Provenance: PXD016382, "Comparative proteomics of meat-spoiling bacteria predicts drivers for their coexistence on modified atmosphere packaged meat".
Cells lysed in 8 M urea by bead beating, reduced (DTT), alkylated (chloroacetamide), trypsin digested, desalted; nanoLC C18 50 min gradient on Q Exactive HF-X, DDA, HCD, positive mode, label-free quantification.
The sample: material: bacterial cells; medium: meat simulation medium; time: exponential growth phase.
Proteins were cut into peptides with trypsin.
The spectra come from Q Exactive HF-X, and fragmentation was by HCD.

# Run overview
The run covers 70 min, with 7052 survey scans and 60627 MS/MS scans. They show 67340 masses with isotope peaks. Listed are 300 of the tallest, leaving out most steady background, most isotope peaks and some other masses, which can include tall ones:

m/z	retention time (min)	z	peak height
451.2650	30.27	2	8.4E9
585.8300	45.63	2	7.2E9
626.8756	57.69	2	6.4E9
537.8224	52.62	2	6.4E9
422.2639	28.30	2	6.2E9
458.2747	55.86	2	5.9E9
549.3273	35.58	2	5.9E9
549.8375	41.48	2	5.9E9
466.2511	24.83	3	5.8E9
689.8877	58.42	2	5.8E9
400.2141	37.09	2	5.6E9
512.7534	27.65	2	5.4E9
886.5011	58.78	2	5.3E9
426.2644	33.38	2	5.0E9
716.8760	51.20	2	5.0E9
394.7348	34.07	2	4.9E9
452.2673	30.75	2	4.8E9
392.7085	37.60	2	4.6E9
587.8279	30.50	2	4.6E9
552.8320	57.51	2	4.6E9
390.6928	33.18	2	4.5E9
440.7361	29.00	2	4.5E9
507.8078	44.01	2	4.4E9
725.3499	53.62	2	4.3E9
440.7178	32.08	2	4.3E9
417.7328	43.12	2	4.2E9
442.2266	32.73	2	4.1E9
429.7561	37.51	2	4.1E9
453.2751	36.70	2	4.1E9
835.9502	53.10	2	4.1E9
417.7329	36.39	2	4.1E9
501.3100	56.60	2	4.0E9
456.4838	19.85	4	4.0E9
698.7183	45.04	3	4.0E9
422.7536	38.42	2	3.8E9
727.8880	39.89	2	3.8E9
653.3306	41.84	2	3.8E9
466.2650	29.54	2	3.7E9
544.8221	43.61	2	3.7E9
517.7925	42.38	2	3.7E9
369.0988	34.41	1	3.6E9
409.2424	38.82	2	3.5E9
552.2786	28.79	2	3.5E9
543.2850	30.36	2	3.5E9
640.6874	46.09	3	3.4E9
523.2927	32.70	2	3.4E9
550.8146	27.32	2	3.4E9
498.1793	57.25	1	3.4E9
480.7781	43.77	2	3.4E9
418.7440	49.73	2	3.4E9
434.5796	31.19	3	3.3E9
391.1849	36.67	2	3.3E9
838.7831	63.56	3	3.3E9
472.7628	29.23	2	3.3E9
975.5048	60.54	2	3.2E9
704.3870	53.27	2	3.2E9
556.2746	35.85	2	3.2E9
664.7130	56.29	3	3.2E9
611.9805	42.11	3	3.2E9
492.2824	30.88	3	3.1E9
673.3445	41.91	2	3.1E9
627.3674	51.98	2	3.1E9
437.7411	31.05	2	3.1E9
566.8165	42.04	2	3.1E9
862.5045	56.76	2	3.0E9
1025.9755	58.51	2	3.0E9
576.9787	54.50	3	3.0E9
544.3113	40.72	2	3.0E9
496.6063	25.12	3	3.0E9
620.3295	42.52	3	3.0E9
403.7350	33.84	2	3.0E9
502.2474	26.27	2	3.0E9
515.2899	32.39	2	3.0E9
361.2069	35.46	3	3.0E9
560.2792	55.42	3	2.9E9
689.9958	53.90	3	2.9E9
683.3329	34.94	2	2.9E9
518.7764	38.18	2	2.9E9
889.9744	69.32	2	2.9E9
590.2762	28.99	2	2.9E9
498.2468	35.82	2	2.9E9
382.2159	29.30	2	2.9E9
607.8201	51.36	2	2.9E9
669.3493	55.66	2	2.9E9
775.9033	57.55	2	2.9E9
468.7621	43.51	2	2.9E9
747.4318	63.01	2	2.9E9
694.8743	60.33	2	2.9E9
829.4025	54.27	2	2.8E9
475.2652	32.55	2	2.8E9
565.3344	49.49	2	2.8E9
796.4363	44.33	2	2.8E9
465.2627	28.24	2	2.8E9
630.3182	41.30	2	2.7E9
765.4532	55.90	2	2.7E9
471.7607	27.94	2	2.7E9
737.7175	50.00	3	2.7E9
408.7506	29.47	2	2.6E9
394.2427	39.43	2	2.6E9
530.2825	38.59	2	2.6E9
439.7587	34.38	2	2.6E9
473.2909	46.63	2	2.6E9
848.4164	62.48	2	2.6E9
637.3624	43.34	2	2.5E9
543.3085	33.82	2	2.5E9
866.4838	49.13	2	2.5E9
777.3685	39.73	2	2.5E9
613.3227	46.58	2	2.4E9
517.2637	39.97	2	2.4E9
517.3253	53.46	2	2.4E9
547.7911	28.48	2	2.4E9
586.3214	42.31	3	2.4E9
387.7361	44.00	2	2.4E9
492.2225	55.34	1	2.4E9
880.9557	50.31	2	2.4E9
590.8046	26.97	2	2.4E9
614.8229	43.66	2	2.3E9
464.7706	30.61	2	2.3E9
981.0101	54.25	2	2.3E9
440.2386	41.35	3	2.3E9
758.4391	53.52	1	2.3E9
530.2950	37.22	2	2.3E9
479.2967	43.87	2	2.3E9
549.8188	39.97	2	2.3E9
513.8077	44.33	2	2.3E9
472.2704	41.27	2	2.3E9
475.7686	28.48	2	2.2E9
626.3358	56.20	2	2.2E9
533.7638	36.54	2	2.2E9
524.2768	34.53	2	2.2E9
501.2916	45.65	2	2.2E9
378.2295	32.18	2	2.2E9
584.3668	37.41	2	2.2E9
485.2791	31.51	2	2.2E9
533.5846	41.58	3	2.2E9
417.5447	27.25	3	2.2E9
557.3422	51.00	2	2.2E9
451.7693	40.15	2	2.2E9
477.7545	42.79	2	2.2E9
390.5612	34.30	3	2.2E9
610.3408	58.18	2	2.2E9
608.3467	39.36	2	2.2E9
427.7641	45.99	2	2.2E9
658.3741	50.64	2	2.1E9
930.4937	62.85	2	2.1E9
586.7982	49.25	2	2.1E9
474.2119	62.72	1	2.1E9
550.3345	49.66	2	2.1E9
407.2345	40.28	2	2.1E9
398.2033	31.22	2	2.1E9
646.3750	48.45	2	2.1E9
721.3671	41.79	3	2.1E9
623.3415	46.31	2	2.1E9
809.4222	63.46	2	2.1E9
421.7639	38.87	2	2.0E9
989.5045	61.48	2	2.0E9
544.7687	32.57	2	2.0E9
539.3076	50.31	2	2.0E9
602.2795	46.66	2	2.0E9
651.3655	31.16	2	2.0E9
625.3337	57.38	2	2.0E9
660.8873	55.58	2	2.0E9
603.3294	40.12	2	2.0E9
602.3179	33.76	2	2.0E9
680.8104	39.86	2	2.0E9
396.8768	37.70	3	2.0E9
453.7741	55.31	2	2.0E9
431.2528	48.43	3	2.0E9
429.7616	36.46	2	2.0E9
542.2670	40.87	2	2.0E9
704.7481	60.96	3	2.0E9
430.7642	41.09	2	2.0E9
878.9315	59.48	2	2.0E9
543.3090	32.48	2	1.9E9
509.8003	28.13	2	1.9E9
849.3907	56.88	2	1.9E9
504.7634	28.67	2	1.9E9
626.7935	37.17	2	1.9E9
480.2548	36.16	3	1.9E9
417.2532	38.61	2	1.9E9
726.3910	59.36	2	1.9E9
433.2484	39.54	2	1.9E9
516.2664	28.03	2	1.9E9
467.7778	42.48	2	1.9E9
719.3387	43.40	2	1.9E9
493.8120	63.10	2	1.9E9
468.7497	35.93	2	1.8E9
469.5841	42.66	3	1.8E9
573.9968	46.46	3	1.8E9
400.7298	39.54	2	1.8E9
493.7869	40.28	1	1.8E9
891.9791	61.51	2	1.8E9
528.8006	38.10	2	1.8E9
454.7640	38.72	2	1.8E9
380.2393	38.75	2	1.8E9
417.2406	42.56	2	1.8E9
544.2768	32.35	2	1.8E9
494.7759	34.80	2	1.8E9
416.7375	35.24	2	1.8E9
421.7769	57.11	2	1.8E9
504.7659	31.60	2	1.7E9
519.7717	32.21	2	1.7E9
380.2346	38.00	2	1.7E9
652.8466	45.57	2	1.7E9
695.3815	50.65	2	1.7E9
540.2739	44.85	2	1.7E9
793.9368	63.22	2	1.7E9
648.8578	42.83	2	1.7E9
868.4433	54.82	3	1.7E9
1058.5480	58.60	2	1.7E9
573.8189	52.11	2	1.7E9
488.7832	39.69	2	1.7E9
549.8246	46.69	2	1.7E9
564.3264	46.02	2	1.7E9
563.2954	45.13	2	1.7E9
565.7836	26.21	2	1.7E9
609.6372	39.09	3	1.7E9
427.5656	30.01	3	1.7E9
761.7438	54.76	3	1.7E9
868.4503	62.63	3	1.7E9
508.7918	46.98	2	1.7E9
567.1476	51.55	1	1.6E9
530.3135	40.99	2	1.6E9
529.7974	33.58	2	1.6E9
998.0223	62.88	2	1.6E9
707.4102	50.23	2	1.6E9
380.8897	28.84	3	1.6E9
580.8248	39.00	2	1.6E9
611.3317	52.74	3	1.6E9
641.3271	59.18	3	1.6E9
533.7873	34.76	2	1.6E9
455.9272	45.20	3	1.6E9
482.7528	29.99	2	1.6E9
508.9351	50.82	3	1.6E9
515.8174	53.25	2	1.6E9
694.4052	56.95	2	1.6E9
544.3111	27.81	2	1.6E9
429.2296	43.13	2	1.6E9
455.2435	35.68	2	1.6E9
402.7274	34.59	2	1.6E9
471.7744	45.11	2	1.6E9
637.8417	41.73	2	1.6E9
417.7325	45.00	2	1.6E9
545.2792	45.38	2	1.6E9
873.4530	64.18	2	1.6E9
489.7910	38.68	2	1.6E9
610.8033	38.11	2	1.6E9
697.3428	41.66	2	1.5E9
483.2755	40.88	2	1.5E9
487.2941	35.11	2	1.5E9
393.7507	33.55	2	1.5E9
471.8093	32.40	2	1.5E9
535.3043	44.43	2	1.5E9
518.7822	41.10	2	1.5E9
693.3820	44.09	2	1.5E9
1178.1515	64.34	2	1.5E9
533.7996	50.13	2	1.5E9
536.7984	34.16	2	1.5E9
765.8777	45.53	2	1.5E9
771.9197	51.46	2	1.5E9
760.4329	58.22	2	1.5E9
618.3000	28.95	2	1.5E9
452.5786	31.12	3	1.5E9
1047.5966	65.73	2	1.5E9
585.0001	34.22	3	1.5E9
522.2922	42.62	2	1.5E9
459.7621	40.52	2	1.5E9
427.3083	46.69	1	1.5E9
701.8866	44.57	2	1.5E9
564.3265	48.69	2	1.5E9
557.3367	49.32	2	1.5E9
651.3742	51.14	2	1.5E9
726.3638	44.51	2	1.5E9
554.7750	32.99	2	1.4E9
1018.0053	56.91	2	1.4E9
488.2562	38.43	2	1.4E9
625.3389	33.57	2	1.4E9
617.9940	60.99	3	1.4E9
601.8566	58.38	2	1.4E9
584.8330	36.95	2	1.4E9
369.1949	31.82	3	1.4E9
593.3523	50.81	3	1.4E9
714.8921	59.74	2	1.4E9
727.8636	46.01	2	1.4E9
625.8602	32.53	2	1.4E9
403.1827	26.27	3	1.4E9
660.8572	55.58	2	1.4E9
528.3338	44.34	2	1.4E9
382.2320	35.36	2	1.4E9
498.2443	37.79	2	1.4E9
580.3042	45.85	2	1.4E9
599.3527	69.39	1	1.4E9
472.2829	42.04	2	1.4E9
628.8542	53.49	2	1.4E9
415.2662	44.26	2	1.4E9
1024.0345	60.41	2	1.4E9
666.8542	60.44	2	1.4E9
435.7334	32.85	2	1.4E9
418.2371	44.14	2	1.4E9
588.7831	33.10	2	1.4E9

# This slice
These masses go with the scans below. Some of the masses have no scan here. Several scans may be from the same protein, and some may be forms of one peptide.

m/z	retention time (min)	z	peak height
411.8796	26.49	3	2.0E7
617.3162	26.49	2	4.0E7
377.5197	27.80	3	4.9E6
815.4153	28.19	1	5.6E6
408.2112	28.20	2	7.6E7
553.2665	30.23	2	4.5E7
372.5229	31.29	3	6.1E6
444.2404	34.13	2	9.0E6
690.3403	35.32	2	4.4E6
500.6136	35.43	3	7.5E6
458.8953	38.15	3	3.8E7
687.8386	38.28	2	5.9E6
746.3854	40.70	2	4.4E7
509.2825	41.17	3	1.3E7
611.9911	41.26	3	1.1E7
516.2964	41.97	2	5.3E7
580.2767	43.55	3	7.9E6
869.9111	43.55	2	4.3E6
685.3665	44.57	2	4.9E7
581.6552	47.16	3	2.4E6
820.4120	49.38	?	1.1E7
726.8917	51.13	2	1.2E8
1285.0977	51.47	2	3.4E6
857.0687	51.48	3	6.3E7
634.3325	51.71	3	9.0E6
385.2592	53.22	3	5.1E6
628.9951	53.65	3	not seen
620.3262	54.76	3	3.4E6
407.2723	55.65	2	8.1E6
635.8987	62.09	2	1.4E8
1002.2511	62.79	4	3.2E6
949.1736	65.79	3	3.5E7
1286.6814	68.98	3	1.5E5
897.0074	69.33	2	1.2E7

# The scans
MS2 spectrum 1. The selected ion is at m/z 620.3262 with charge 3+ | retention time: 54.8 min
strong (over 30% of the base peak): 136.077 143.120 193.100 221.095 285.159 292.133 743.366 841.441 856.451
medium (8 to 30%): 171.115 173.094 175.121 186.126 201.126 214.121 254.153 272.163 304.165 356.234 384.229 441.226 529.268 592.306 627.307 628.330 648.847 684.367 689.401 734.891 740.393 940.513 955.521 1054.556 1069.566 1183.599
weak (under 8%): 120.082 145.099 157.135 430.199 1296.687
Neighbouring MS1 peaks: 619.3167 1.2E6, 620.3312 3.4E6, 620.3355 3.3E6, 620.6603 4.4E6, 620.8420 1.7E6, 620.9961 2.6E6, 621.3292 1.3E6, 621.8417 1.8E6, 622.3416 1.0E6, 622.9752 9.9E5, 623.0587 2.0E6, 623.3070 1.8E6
Annotation:
136.077	imm(Y)
143.120	int(AV-CO)
145.099	int(TA-CO)
171.115	int(AV)
173.094	int(TA)
175.121	y1
186.126	int(NV-CO)
193.100	a2
201.126	int(VT)
214.121	int(NV)
221.095	b2
254.153	int(AVT-H2O)
272.163	int(AVT)
292.133	b3
304.165	y2
441.226	y3
592.306	y9++
627.307	y4
648.847	y10++
684.367	y11++
734.891	y12++
740.393	y5
841.441	y6
940.513	y7
1054.556	y8
1183.599	y9
1296.687	y10
Candidate: GYAVTALENVTLWHER
Estimated probability: 99%
From: Adenylosuccinate lyase (purB, A0AB35FYQ4)

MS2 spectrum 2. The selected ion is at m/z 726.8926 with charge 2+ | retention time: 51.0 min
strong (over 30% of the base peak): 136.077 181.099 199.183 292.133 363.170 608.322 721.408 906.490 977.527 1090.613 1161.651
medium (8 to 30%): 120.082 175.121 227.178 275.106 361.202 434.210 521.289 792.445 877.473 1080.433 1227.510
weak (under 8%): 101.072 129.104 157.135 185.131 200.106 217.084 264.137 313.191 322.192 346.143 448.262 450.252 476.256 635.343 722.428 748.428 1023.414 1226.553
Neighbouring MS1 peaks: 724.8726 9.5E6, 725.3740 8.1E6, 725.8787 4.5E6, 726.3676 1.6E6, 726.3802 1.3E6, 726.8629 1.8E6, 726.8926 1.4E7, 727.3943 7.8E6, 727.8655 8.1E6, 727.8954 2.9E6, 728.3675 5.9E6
Annotation:
101.072	imm(Q)
120.082	imm(F)
136.077	imm(Y)
157.135	int(AI-CO)
175.121	y1
185.131	int(AI)
200.106	int(QA)
264.137	a2
275.106	b2-NH3
292.133	b2
313.191	int(QAI)
322.192	y2
346.143	b3-NH3
363.170	b3
434.210	int(SAQF)
448.262	a4
450.252	y3
476.256	b4
521.289	y4
608.322	y5
721.408	y6
792.445	y7
906.490	y8
977.527	y9
1090.613	y10
1161.651	y11
Candidate: YQAIANAISAQFR
Estimated probability: 99%
From: HIT family protein (KIJ07_04470, A0ABS7V414)

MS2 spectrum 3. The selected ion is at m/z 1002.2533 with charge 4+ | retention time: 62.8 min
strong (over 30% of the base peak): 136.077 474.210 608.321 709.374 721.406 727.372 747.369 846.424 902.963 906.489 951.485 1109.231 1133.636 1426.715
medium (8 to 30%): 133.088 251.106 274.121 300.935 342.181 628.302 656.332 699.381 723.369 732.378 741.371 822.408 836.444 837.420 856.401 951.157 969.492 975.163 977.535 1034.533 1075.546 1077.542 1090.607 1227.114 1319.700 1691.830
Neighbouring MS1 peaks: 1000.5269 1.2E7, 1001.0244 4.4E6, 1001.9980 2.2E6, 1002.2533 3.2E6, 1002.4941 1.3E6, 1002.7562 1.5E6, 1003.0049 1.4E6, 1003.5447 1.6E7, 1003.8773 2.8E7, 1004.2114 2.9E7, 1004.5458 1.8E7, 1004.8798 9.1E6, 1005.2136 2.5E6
Annotation:
136.077	imm(Y)
251.106	a2
608.321	y5
721.406	y6
906.489	y8
951.157	y26+++
951.485	y26+++ iso1
977.535	y9
1090.607	y10
Candidate: YDDDGLTSTLAPTIDHSADFSAEKYQAIANAISAQFR at M+3
Estimated probability: 50%
Next best: YDDDGLTSTLAPTIDHSADFSAEKYQ[+0.9840]AIANAISAQFR at M+2 [10%]
The 1 Da shift has two readings: isotope or deamidation.
From: HIT family protein (KIJ07_04470, A0ABS7V414), if the peptide is right

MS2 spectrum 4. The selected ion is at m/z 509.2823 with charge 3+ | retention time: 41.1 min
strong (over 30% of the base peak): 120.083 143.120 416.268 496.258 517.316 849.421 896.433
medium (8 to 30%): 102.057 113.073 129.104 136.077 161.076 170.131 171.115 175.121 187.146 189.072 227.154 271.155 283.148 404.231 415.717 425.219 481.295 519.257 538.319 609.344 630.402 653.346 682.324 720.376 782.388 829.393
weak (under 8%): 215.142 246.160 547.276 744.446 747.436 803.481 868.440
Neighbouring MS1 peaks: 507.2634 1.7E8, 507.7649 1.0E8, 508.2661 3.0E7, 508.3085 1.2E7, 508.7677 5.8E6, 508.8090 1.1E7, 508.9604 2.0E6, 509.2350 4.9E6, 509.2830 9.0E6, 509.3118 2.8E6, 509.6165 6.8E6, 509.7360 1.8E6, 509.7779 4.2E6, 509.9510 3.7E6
Annotation:
102.057	imm(E)
143.120	int(IG-CO)
171.115	int(IG)
175.121	y1
187.146	int(IT-CO)
215.142	int(IT)
246.160	y2
271.155	b2
416.268	y4
481.295	b4
496.258	b9-H2O++
517.316	y5
538.319	b5
547.276	b10-NH3++
630.402	y6
653.346	b6
744.446	y7
782.388	b7
868.440	a8
896.433	b8
Candidate: RNPIGDENITGLAR
Estimated probability: 99%
From: Adenylosuccinate lyase (purB, A0AB35FYQ4)
Apparently also in the isolation window: GMFYDATGR (2+, m/z 509.23): b2 189.072, y4 404.231, y5 519.257, y6 682.324, y7 829.393

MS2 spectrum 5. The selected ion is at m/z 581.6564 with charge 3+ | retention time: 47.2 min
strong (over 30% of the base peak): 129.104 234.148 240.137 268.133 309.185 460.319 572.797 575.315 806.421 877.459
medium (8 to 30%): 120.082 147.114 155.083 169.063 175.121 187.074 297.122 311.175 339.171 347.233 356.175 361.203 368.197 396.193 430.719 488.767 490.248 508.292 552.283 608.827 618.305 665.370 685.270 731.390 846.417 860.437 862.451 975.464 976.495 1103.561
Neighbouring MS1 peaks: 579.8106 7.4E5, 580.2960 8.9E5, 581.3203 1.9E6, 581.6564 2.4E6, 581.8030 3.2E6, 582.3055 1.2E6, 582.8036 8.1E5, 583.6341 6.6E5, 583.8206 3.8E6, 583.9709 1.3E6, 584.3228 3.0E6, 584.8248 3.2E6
Annotation:
175.121	y1
297.122	b3-NH3
361.203	y2
396.193	b4-NH3
490.248	y3
508.292	b5-H2O
552.283	y8++
575.315	p-H2O+++
608.827	y9++
618.305	y4
665.370	y10++
731.390	y5
846.417	y6
975.464	y7
1103.561	y8
Candidate: QANVIIKEDLQEWR at M+1
Estimated probability: 99%
From: Adenylosuccinate lyase (purB, A0AB35FYQ4)

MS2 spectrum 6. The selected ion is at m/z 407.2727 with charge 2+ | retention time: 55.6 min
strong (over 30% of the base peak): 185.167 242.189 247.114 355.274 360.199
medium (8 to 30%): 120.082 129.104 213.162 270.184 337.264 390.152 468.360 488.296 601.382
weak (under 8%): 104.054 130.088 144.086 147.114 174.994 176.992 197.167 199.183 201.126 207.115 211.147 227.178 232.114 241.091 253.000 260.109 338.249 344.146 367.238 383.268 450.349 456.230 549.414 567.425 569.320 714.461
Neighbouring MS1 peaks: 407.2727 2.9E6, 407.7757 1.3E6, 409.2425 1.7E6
Annotation:
104.054	imm(M)
185.167	a2
199.183	int(LL-CO)
211.147	int(LP)
213.162	b2
227.178	int(LL)
242.189	int(LK)
247.114	y2
355.274	int(LLK)
360.199	y3
468.360	int(LLKL)
488.296	y4
549.414	b5-H2O
567.425	b5
601.382	y5
714.461	y6
Candidate: VLLKLPM
Estimated probability: 98%
From: HIT family protein (KIJ07_04470, A0ABS7V414)

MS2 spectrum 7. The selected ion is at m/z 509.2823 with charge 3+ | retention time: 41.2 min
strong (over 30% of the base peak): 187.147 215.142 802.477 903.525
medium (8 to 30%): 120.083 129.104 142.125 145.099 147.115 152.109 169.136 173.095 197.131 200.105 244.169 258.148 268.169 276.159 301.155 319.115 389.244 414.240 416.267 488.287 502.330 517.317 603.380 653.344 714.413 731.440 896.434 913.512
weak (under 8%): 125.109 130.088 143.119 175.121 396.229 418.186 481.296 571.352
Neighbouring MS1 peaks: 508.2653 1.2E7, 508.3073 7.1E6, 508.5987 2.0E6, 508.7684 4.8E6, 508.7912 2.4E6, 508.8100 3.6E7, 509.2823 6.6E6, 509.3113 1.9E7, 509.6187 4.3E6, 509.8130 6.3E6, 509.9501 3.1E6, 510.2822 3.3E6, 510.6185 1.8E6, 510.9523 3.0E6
Same precursor as scan 4 and at about the same time. Recurring here: scan 4's b4, b6, b8, y1, y4 and y5.
Annotation:
175.121	y1
416.267	y4
481.296	b4
517.317	y5
653.344	b6
896.434	b8
Candidate: RNPIGDENITGLAR
Estimated probability: 90%
From: Adenylosuccinate lyase (purB, A0AB35FYQ4)

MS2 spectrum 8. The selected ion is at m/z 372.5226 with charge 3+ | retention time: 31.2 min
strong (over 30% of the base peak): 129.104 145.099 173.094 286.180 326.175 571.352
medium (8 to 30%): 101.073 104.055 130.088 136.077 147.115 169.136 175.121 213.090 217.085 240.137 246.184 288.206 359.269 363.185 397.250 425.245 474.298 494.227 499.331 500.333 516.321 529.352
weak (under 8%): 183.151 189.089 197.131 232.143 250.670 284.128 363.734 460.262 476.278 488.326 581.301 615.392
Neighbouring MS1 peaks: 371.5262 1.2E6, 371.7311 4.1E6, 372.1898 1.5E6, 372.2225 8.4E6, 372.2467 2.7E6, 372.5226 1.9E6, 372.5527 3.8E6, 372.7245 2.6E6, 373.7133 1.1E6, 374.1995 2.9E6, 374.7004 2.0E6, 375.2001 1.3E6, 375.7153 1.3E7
Annotation:
104.055	imm(M)
136.077	imm(Y)
175.121	y1
232.143	y2
363.185	y3
494.227	y4
Candidate: YKETVMMGR at M+1
Estimated probability: 60%
From: Adenylosuccinate lyase (purB, A0AB35FYQ4), if the peptide is right

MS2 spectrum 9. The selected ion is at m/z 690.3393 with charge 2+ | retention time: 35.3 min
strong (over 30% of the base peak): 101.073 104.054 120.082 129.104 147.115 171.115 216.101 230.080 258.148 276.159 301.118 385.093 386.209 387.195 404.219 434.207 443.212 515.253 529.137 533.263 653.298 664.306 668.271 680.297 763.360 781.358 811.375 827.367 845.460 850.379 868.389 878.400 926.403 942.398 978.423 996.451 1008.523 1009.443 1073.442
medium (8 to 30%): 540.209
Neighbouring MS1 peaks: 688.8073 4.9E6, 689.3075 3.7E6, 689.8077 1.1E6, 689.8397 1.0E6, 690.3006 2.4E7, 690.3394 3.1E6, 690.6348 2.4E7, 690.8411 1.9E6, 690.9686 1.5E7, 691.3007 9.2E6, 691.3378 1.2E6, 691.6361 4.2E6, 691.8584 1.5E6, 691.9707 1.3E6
Annotation:
230.080	b2
301.118	b3
845.460	y7
1008.523	y8
Candidate: DNAAYNDQVITR
Estimated probability: 90%
From: Uncharacterized protein (KII88_00200, A0AB35FWL0)

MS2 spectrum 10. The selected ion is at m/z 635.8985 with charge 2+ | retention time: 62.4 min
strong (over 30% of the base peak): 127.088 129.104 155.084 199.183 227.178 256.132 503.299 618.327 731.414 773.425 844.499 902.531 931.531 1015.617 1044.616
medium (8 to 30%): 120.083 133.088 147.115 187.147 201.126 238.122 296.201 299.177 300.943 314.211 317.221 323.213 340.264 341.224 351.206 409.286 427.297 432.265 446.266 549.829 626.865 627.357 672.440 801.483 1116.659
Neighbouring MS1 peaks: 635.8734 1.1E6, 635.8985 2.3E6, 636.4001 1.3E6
Annotation:
199.183	a2
201.126	int(LS)
227.178	b2
296.201	int(LLS-H2O)
314.211	int(LLS)
340.264	b3
409.286	b4-H2O
427.297	b4
432.265	y4
503.299	y5
618.327	y6
731.414	y7
844.499	y8
931.531	y9
1044.616	y10
Candidate: LLLSLIDAGLSR
Estimated probability: 99%
From: Adenylosuccinate lyase (purB, A0AB35FYQ4)

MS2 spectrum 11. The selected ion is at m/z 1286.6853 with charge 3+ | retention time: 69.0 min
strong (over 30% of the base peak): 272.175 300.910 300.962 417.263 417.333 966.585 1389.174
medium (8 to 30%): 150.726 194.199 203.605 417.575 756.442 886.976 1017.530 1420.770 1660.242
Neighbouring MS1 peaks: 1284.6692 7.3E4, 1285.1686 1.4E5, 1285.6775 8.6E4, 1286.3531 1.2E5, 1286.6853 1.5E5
Annotation:
272.175	y2
756.442	y7
966.585	y9
1017.530	b11
Candidate: LSGAVGTFANVPPYVEEVAM[+15.9949]QELGLTAQPIGSQVLPR at M+3
Estimated probability: 25%
Next best: LSGAVGTFANVPPYVEEVAM[+15.9949]QELGLTAQ[+0.9840]PIGSQVLPR at M+2 [15%]; LSGAVGTFANVPPYVEEVAM[+15.9949]Q[+0.9840]ELGLTAQPIGSQVLPR at M+2 [15%]
The 1 Da shift has two readings: isotope or deamidation.
From: Adenylosuccinate lyase (purB, A0AB35FYQ4), if the peptide is right

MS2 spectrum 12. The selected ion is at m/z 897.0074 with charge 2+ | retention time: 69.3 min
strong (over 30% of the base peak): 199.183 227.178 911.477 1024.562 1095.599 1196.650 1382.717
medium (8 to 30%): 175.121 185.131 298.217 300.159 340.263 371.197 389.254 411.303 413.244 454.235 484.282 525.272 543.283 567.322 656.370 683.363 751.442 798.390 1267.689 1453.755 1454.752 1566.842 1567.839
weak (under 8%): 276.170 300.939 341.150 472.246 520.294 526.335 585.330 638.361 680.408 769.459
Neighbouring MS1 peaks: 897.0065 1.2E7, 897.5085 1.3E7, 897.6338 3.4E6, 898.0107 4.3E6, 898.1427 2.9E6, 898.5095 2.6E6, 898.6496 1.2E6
Annotation:
175.121	y1
185.131	int(LA)
199.183	a2
227.178	b2
276.170	y2
298.217	int(ILA)
300.159	int(LAD)
340.263	b3
371.197	int(LADA)
389.254	y3
411.303	b4
413.244	int(ILAD)
520.294	y4
526.335	b5
680.408	b7-H2O
683.363	y5
751.442	b8-H2O
769.459	b8
798.390	y6
911.477	y7
1024.562	y8
1095.599	y9
1196.650	y10
1267.689	y11
1382.717	y12
1453.755	y13
1454.752	y13 iso1
1566.842	y14
1567.839	y14 iso1
Candidate: IILADATAIIDYMLTR
Estimated probability: 99%
From: Adenylosuccinate lyase (purB, A0AB35FYQ4)

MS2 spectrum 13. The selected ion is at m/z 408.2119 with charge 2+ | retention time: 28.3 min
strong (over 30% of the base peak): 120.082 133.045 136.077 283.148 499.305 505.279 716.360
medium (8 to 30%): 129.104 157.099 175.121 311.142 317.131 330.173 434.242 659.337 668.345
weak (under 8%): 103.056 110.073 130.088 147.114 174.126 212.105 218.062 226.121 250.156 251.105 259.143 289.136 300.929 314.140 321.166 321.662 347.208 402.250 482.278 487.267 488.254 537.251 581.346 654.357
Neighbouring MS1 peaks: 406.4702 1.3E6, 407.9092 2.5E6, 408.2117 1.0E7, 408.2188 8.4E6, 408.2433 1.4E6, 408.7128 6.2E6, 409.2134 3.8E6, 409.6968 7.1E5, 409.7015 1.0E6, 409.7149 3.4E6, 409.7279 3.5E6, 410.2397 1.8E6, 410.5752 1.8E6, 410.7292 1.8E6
Annotation:
120.082	imm(F)
136.077	imm(Y)
175.121	y1
259.143	y2-NH3
283.148	a2
311.142	b2
347.208	y3
434.242	y4
487.267	y5-H2O
488.254	y5-NH3
505.279	y5
668.345	y6
Candidate: FYASATR
Estimated probability: 99%
From: Adenylosuccinate lyase (purB, A0AB35FYQ4)

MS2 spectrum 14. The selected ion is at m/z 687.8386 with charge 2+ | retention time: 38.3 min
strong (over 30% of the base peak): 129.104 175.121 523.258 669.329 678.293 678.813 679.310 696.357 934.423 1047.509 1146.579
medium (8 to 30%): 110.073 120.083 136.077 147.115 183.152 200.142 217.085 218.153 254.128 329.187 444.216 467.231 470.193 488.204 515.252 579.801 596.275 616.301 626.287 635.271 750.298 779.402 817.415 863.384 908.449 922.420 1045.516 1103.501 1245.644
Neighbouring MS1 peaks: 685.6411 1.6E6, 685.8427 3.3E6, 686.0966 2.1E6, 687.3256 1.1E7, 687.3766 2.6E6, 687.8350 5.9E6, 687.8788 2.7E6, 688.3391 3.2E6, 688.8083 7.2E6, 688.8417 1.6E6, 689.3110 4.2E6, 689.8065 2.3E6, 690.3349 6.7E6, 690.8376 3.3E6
Annotation:
110.073	imm(H)
120.083	imm(F)
129.104	y1-H2O
147.115	y1
200.142	y2-H2O
217.085	b2
218.153	y2
467.231	b4
523.258	y9++
579.801	y10++
596.275	b5
779.402	y7
908.449	y8
1045.516	y9
Candidate: SEIHEVEEGFAK
Estimated probability: 99%
From: Adenylosuccinate lyase (purB, A0AB35FYQ4)

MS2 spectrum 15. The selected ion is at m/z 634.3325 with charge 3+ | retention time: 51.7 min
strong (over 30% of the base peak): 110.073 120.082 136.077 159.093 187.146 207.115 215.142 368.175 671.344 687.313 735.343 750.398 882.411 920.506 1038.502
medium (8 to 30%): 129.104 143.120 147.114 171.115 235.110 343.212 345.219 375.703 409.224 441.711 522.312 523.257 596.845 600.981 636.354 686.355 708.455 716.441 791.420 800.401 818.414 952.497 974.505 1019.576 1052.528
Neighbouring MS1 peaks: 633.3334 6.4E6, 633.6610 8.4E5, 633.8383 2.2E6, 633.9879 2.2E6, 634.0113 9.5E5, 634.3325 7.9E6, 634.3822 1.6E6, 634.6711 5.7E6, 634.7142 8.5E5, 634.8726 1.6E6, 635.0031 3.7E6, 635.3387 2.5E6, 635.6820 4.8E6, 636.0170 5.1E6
Annotation:
110.073	imm(H)
120.082	imm(F)
129.104	y1-H2O
143.120	int(GI-CO)
147.114	y1
171.115	int(GI)
368.175	y6++
375.703	b7++
409.224	b4
441.711	y7++
522.312	b5
523.257	y4
636.354	b6
671.344	y6-CH4SO
735.343	y6
750.398	b7
818.414	y7-CH4SO
882.411	y7
920.506	b9
974.505	y9-CH4SO
1019.576	b10
1038.502	y9
Candidate: HTGILNNLGVFPDTM[+15.9949]QK
Estimated probability: 99%
From: Adenylosuccinate lyase (purB, A0AB35FYQ4)

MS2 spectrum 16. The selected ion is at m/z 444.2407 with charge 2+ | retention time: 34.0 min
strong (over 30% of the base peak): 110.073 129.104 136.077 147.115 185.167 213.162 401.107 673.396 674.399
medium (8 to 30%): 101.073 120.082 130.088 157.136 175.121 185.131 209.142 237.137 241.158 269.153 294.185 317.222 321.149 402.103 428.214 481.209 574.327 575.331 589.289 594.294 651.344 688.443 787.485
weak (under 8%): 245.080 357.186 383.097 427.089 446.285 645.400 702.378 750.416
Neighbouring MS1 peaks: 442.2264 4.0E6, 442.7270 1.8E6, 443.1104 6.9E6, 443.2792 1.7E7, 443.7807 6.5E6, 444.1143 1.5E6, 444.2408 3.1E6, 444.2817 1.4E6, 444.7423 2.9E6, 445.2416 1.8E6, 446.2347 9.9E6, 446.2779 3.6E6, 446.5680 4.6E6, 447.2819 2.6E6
Annotation:
110.073	imm(H)
120.082	imm(F)
129.104	y1-H2O
130.088	y1-NH3
147.115	y1
209.142	a2
237.137	b2
294.185	y2
481.209	b4
594.294	b5
651.344	y5
750.416	y6
Candidate: HVDEIFK
Estimated probability: 99%
From: Adenylosuccinate lyase (purB, A0AB35FYQ4)

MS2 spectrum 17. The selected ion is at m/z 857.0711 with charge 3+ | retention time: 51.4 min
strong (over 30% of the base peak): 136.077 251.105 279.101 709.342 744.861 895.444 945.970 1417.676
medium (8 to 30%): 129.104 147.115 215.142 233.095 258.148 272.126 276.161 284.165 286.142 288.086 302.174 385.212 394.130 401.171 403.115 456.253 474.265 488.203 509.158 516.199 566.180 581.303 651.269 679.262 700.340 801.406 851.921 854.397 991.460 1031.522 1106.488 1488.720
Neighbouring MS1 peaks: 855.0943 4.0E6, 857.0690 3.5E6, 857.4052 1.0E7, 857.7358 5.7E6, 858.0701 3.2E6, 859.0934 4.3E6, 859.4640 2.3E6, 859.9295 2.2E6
Annotation:
129.104	y1-H2O
136.077	imm(Y)
147.115	y1
215.142	int(LT)
251.105	a2
258.148	y2-H2O
276.161	y2
279.101	b2
284.165	int(LTS-H2O)
286.142	int(DGL)
288.086	int(DDG)
302.174	int(LTS)
394.130	b3
401.171	int(DDGL)
403.115	int(DDDG)
509.158	b4
566.180	b5
581.303	y5
651.269	a6
679.262	b6
700.340	y13-H2O++
709.342	y13++
744.861	y14++
801.406	y15++
851.921	y16++
854.397	y8
895.444	y17++
945.970	y18++
991.460	y9
1106.488	y10
1417.676	y13
1488.720	y14
Candidate: YDDDGLTSTLAPTIDHSADFSAEK
Estimated probability: 99%
From: HIT family protein (KIJ07_04470, A0ABS7V414)

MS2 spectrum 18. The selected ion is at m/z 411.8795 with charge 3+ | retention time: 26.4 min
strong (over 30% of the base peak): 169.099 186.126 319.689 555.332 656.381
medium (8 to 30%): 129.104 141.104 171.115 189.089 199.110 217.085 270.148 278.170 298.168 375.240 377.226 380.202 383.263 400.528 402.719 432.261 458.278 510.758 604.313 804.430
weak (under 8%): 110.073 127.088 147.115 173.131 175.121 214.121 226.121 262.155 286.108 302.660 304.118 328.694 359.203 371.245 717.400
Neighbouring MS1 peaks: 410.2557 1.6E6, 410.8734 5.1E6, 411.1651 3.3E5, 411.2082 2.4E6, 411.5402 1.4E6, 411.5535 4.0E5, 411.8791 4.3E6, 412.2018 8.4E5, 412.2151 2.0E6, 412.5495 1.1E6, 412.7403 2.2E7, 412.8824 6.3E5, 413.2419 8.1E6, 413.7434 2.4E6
Annotation:
129.104	y1-H2O
147.115	y1
186.126	a2
214.121	b2
286.108	int(SES-H2O)
302.660	y5++
304.118	int(SES)
359.203	y6++
402.719	y7++
432.261	y3
510.758	y9++
604.313	y5
717.400	y6
804.430	y7
Candidate: NVSESLGDERK
Estimated probability: 99%
From: Adenylosuccinate lyase (purB, A0AB35FYQ4)

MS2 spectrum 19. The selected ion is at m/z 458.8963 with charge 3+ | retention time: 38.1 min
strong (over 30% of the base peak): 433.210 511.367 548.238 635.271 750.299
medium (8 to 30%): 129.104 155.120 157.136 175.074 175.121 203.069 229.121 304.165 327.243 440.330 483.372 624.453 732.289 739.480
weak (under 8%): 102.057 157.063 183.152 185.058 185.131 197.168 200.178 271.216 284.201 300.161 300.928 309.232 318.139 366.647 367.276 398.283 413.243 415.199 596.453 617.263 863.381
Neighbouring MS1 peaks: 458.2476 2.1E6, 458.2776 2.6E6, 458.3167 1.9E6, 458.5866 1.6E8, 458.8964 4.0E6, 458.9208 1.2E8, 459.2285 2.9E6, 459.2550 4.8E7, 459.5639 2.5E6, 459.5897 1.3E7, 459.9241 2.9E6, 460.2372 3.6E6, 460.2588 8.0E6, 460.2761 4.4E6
Annotation:
129.104	y1-H2O
Candidate: SEIHEVEEGFAK
Estimated probability: 60%
From: Adenylosuccinate lyase (purB, A0AB35FYQ4), if the peptide is right

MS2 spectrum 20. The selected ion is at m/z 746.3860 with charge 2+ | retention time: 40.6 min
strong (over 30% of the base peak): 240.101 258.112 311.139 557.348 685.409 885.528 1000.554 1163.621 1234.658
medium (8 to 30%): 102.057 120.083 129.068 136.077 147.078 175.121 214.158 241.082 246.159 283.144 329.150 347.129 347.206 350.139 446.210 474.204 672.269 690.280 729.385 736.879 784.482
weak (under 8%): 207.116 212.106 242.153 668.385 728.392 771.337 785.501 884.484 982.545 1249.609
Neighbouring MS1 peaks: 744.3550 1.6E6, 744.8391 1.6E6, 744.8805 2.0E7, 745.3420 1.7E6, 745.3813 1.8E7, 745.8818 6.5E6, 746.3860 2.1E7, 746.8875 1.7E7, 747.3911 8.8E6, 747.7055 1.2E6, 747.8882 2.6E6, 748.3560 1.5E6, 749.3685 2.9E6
Annotation:
102.057	a1
136.077	imm(Y)
175.121	y1
240.101	b2-H2O
241.082	b2-NH3
246.159	y2
258.112	b2
311.139	b3-H2O
329.150	b3
347.206	y3
350.139	int(AYD)
474.204	b4-H2O
557.348	y5
668.385	y6-NH3
685.409	y6
690.280	b6-H2O
784.482	y7
885.528	y8
982.545	y9-H2O
1000.554	y9
1163.621	y10
1234.658	y11
Candidate: EQAYDTVQPLTAR
Estimated probability: 99%
From: Adenylosuccinate lyase (purB, A0AB35FYQ4)

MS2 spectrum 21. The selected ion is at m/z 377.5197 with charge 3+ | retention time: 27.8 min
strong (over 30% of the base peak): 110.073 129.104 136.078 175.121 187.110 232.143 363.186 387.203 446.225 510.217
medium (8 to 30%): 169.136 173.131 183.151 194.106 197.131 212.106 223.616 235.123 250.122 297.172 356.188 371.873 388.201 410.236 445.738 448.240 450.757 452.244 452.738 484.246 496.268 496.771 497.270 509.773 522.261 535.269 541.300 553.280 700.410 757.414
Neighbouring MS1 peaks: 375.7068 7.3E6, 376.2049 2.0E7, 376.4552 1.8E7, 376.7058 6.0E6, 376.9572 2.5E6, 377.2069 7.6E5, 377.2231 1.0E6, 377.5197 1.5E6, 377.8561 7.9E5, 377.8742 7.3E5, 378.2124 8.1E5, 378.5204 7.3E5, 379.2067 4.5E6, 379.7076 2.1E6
Annotation:
136.078	imm(Y)
175.121	y1
232.143	y2
356.188	p-CH4SO+++
363.186	y3
446.225	y4-CH4SO
452.244	y8-CH4SO++
484.246	y8++
510.217	y4
522.261	b4
Candidate: YKETVM[+15.9949]MGR
Estimated probability: 98%
From: Adenylosuccinate lyase (purB, A0AB35FYQ4)

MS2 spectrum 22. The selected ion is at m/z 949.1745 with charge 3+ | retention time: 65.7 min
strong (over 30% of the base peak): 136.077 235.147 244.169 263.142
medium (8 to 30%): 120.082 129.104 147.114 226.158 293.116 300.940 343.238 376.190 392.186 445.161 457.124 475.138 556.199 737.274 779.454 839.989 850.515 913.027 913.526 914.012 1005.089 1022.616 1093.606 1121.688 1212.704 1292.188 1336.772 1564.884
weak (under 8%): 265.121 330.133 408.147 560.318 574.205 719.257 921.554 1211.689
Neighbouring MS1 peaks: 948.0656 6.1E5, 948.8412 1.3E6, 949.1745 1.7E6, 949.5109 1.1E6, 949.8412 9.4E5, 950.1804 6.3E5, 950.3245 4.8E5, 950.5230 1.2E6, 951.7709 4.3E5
Annotation:
120.082	imm(F)
129.104	y1-H2O
136.077	imm(Y)
147.114	y1
226.158	y2-H2O
235.147	a2
244.169	y2
263.142	b2
265.121	int(YE-CO)
293.116	int(YE)
330.133	int(DDV)
343.238	y3
376.190	int(FLD)
392.186	b3
408.147	int(YED)
445.161	int(DDDV)
475.138	int(EDDD)
719.257	b6-H2O
737.274	b6
850.515	y8
913.027	y17++
913.526	y17++ iso1
921.554	y9
1005.089	y19++
1022.616	y10
1121.688	y11
1336.772	y13
1564.884	y15
Candidate: VYEDDDVLAFLDISQVTAGHTLVVPK at M+1
Estimated probability: 99%
From: HIT family protein (KIJ07_04470, A0ABS7V414)

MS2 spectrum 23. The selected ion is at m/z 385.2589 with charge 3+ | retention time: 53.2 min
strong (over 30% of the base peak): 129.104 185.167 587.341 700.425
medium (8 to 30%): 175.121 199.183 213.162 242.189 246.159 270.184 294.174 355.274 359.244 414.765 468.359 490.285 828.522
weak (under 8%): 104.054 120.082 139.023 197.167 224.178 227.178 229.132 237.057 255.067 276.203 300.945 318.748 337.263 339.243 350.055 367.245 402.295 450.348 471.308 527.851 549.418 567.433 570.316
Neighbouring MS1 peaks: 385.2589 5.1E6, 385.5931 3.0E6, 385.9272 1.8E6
Relative to scan 6, the neutral mass is about 340.22 Da heavier. The peaks in common include that scan's b2 and b5. Shifted by that mass: scan 6's y2 to 587.341 (y5 here), y3 to 700.425 (y6 here), y4 to 828.522 (y7 here).
Annotation:
104.054	imm(M)
175.121	y1
185.167	a2
199.183	int(LL-CO)
213.162	b2
227.178	int(LL)
229.132	y2-NH3
242.189	int(LK)
246.159	y2
294.174	y5++
339.243	int(KLP)
355.274	int(LLK)
359.244	y3
414.765	y7++
468.359	int(LLKL)
471.308	y8++
490.285	y4
527.851	y9++
549.418	b5-H2O
567.433	b5
570.316	y5-NH3
587.341	y5
700.425	y6
828.522	y7
Candidate: VLLKLPMIAR
Estimated probability: 99%
From: HIT family protein (KIJ07_04470, A0ABS7V414)

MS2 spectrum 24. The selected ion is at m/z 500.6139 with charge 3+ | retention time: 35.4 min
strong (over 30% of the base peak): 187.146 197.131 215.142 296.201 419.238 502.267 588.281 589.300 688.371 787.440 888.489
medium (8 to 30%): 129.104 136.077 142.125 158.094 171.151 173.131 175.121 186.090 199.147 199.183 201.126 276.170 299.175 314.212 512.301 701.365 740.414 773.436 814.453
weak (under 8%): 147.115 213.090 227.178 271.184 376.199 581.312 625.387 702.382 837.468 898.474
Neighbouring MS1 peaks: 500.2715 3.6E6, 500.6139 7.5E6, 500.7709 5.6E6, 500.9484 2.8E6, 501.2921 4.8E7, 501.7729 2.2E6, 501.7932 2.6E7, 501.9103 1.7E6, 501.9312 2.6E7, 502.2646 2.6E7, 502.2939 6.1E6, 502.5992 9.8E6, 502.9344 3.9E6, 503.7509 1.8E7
Annotation:
147.115	y1
Candidate: IKDVIGENNELQK
Estimated probability: 60%
From: Uncharacterized protein (KII88_00200, A0AB35FWL0), if the peptide is right

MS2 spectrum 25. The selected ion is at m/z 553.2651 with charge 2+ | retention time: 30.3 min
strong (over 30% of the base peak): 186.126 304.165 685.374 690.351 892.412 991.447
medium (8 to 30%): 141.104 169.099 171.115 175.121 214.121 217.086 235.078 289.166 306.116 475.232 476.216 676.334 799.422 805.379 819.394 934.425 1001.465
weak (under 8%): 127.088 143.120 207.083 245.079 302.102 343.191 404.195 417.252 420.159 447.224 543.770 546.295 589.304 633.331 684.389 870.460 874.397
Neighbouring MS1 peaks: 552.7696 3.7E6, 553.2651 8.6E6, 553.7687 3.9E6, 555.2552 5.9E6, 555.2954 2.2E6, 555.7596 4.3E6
Compared with scan 18, this peptide measures about 128.10 Da lighter. The peaks in common include that scan's b2. Shifted by that mass: scan 18's y3 to 304.165 (y2 here), y5 to 476.216 (y4 here), y6 to 589.304 (y5 here), y7 to 676.334 (y6 here).
Annotation:
143.120	int(LG-CO)
171.115	int(LG)
175.121	y1
186.126	a2
214.121	b2
217.086	int(SE)
245.079	int(DE)
302.102	int(GDE)
304.165	y2
476.216	y4
589.304	y5
676.334	y6
805.379	y7
874.397	y8-H2O
892.412	y8
Candidate: NVSESLGDER
Estimated probability: 99%
From: Adenylosuccinate lyase (purB, A0AB35FYQ4)

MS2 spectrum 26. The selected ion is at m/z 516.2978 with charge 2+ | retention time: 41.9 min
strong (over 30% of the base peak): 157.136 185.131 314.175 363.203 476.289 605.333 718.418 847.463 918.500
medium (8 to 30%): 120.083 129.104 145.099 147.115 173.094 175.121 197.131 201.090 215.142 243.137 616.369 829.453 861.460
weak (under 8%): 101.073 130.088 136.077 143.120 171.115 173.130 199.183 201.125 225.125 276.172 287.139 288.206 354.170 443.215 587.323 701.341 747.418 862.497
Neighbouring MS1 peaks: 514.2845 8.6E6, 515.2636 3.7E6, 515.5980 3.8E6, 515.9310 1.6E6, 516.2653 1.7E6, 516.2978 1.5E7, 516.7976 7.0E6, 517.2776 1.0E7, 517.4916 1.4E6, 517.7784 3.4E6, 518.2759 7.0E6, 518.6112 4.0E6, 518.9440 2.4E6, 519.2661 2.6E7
Annotation:
157.136	a2
173.094	int(AE-CO)
173.130	int(LS-CO)
175.121	y1
185.131	b2
201.090	int(AE)
201.125	int(LS)
215.142	int(EI-CO)
225.125	int(EI-H2O)
243.137	int(EI)
276.172	y2
314.175	b3
363.203	y3
476.289	y4
587.323	y5-H2O
605.333	y5
718.418	y6
829.453	y7-H2O
847.463	y7
918.500	y8
Candidate: IAEIELSTR
Estimated probability: 99%
From: Adenylosuccinate lyase (purB, A0AB35FYQ4)

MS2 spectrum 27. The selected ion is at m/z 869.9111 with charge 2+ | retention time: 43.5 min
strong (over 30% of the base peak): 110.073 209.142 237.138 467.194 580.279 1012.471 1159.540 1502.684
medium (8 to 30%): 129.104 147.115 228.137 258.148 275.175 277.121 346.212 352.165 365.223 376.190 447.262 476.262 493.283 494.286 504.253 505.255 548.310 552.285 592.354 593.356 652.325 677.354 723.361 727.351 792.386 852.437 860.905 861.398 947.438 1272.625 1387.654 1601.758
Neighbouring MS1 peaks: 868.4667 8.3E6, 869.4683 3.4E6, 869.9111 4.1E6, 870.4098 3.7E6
Annotation:
110.073	imm(H)
129.104	y1-H2O
147.115	y1
209.142	a2
237.138	b2
258.148	y2-NH3
275.175	y2
346.212	y3
352.165	b3
376.190	int(DIF)
447.262	y4
467.194	b4
548.310	y5
552.285	a5
580.279	b5
677.354	y6
727.351	b6
792.386	y7
860.905	p-H2O++
861.398	p-NH3++
947.438	b8
1012.471	y9
1159.540	y10
1272.625	y11
1387.654	y12
1502.684	y13
1601.758	y14
Candidate: HVDDIFGYDETTAQK
Estimated probability: 99%
From: HIT family protein (KIJ07_04470, A0ABS7V414)

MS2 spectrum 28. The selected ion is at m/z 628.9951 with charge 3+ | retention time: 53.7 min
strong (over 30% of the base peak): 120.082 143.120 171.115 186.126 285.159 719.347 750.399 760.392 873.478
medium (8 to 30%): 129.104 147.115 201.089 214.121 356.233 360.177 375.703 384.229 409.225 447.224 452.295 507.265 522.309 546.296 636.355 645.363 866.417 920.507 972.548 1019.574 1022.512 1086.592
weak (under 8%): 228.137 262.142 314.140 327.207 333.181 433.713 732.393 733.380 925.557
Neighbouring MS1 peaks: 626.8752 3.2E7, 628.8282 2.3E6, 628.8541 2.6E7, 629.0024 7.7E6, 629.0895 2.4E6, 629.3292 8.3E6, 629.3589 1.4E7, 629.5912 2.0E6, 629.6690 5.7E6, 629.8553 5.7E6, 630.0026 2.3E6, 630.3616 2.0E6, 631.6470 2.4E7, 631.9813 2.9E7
Relative to scan 15, this peptide measures about 16.01 Da lighter. Shared peaks include scan 15's b4, b5, b6, b7, b7++, b9, b10 and y1. Moved by the same mass, divided by the ion's charge: that scan's y6 to 719.347, y6++ to 360.177, y7 to 866.417, y7++ to 433.713, y9 to 1022.512.
Annotation:
120.082	imm(F)
129.104	y1-H2O
147.115	y1
314.140	int(PDT)
360.177	y6++
375.703	b7++
409.225	b4
433.713	y7++
507.265	y4
522.309	b5
636.355	b6
719.347	y6
732.393	b7-H2O
750.399	b7
866.417	y7
920.507	b9
1019.574	b10
1022.512	y9
Candidate: HTGILNNLGVFPDTMQK
Estimated probability: 90%
From: Adenylosuccinate lyase (purB, A0AB35FYQ4)
Apparently also in the isolation window: GINVLDVVNADK (2+, m/z 628.85): b2 171.115, y2 262.142, b3 285.159, y3 333.181, b4 384.229, y4 447.224, y5 546.296, y6 645.363, y7 760.392, y8 873.478, y9 972.548, y10 1086.592

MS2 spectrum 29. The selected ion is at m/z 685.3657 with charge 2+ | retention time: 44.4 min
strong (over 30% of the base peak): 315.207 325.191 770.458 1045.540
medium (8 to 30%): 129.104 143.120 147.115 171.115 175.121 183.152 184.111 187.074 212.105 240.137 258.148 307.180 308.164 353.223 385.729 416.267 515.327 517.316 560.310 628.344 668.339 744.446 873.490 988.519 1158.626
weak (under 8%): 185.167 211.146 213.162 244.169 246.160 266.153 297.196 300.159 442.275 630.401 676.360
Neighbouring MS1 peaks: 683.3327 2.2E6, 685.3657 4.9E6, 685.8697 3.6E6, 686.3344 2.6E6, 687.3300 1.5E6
Against scan 4, the neutral mass is about 156.11 Da lighter. The peaks in common include that scan's y1, y2, y4, y5, y6 and y7. Moved by the same mass: that scan's b4 to 325.191 (b3 here).
Annotation:
143.120	int(IG-CO)
171.115	int(IG)
175.121	y1
183.152	int(PI-CO)
184.111	a2
211.146	int(PI)
212.105	b2
246.160	y2
297.196	a3
307.180	b3-H2O
308.164	b3-NH3
325.191	b3
416.267	y4
517.316	y5
628.344	y12++
630.401	y6
676.360	p-H2O++
744.446	y7
873.490	y8
988.519	y9
1045.540	y10
1158.626	y11
Candidate: NPIGDENITGLAR
Estimated probability: 99%
From: Adenylosuccinate lyase (purB, A0AB35FYQ4)

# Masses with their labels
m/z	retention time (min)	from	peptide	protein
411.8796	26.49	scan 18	NVSESLGDERK	purB
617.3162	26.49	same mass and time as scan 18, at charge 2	NVSESLGDERK	purB
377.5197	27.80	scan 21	YKETVM[+15.9949]MGR	purB
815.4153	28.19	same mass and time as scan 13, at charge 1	FYASATR	purB
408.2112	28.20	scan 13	FYASATR	purB
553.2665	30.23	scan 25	NVSESLGDER	purB
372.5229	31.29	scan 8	YKETVMMGR at M+1 (uncertain)	purB, if the peptide is right
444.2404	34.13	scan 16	HVDEIFK	purB
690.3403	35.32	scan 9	DNAAYNDQVITR	Uncharacterized protein (A0AB35FWL0)
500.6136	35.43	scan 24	IKDVIGENNELQK (uncertain)	Uncharacterized protein (A0AB35FWL0), if the peptide is right
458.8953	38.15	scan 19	SEIHEVEEGFAK (uncertain)	purB, if the peptide is right
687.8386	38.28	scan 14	SEIHEVEEGFAK	purB
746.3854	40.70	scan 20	EQAYDTVQPLTAR	purB
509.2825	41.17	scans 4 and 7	RNPIGDENITGLAR	purB
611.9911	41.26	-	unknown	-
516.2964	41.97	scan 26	IAEIELSTR	purB
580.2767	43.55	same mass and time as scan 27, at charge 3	HVDDIFGYDETTAQK	HIT family protein (A0ABS7V414)
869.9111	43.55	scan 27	HVDDIFGYDETTAQK	HIT family protein (A0ABS7V414)
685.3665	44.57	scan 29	NPIGDENITGLAR	purB
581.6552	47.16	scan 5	QANVIIKEDLQEWR at M+1	purB
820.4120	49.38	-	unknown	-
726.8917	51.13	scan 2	YQAIANAISAQFR	HIT family protein (A0ABS7V414)
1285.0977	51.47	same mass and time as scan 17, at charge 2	YDDDGLTSTLAPTIDHSADFSAEK	HIT family protein (A0ABS7V414)
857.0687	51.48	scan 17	YDDDGLTSTLAPTIDHSADFSAEK	HIT family protein (A0ABS7V414)
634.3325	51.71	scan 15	HTGILNNLGVFPDTM[+15.9949]QK	purB
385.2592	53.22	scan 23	VLLKLPMIAR	HIT family protein (A0ABS7V414)
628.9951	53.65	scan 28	HTGILNNLGVFPDTMQK	purB
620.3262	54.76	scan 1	GYAVTALENVTLWHER	purB
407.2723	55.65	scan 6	VLLKLPM	HIT family protein (A0ABS7V414)
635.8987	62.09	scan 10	LLLSLIDAGLSR	purB
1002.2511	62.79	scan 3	YDDDGLTSTLAPTIDHSADFSAEKYQAIANAISAQFR at M+3 (uncertain)	HIT family protein (A0ABS7V414), if the peptide is right
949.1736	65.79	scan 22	VYEDDDVLAFLDISQVTAGHTLVVPK at M+1	HIT family protein (A0ABS7V414)
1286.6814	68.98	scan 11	LSGAVGTFANVPPYVEEVAM[+15.9949]QELGLTAQPIGSQVLPR at M+3 (only a guess)	purB, if the peptide is right
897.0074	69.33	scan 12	IILADATAIIDYMLTR	purB

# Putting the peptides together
- Scans 1, 4, 5, 7, 10, 12, 13, 14, 15, 16, 18, 20, 21, 25, 26, 28 and 29: 15 peptides of Adenylosuccinate lyase (purB, A0AB35FYQ4). These scans cover residues 59-67, 76-86, 108-121, 131-139, 157-163, 246-257, 269-282, 286-301, 311-343, 357-381 and 420-426 of its 431 residues. Scans 8, 11 and 19 may belong here too.
- Scans 2, 6, 17, 22, 23 and 27: 6 peptides of HIT family protein (KIJ07_04470, A0ABS7V414). These scans cover residues 17-42, 44-68 and 105-141 of its 143 residues. Scan 3 may belong here too.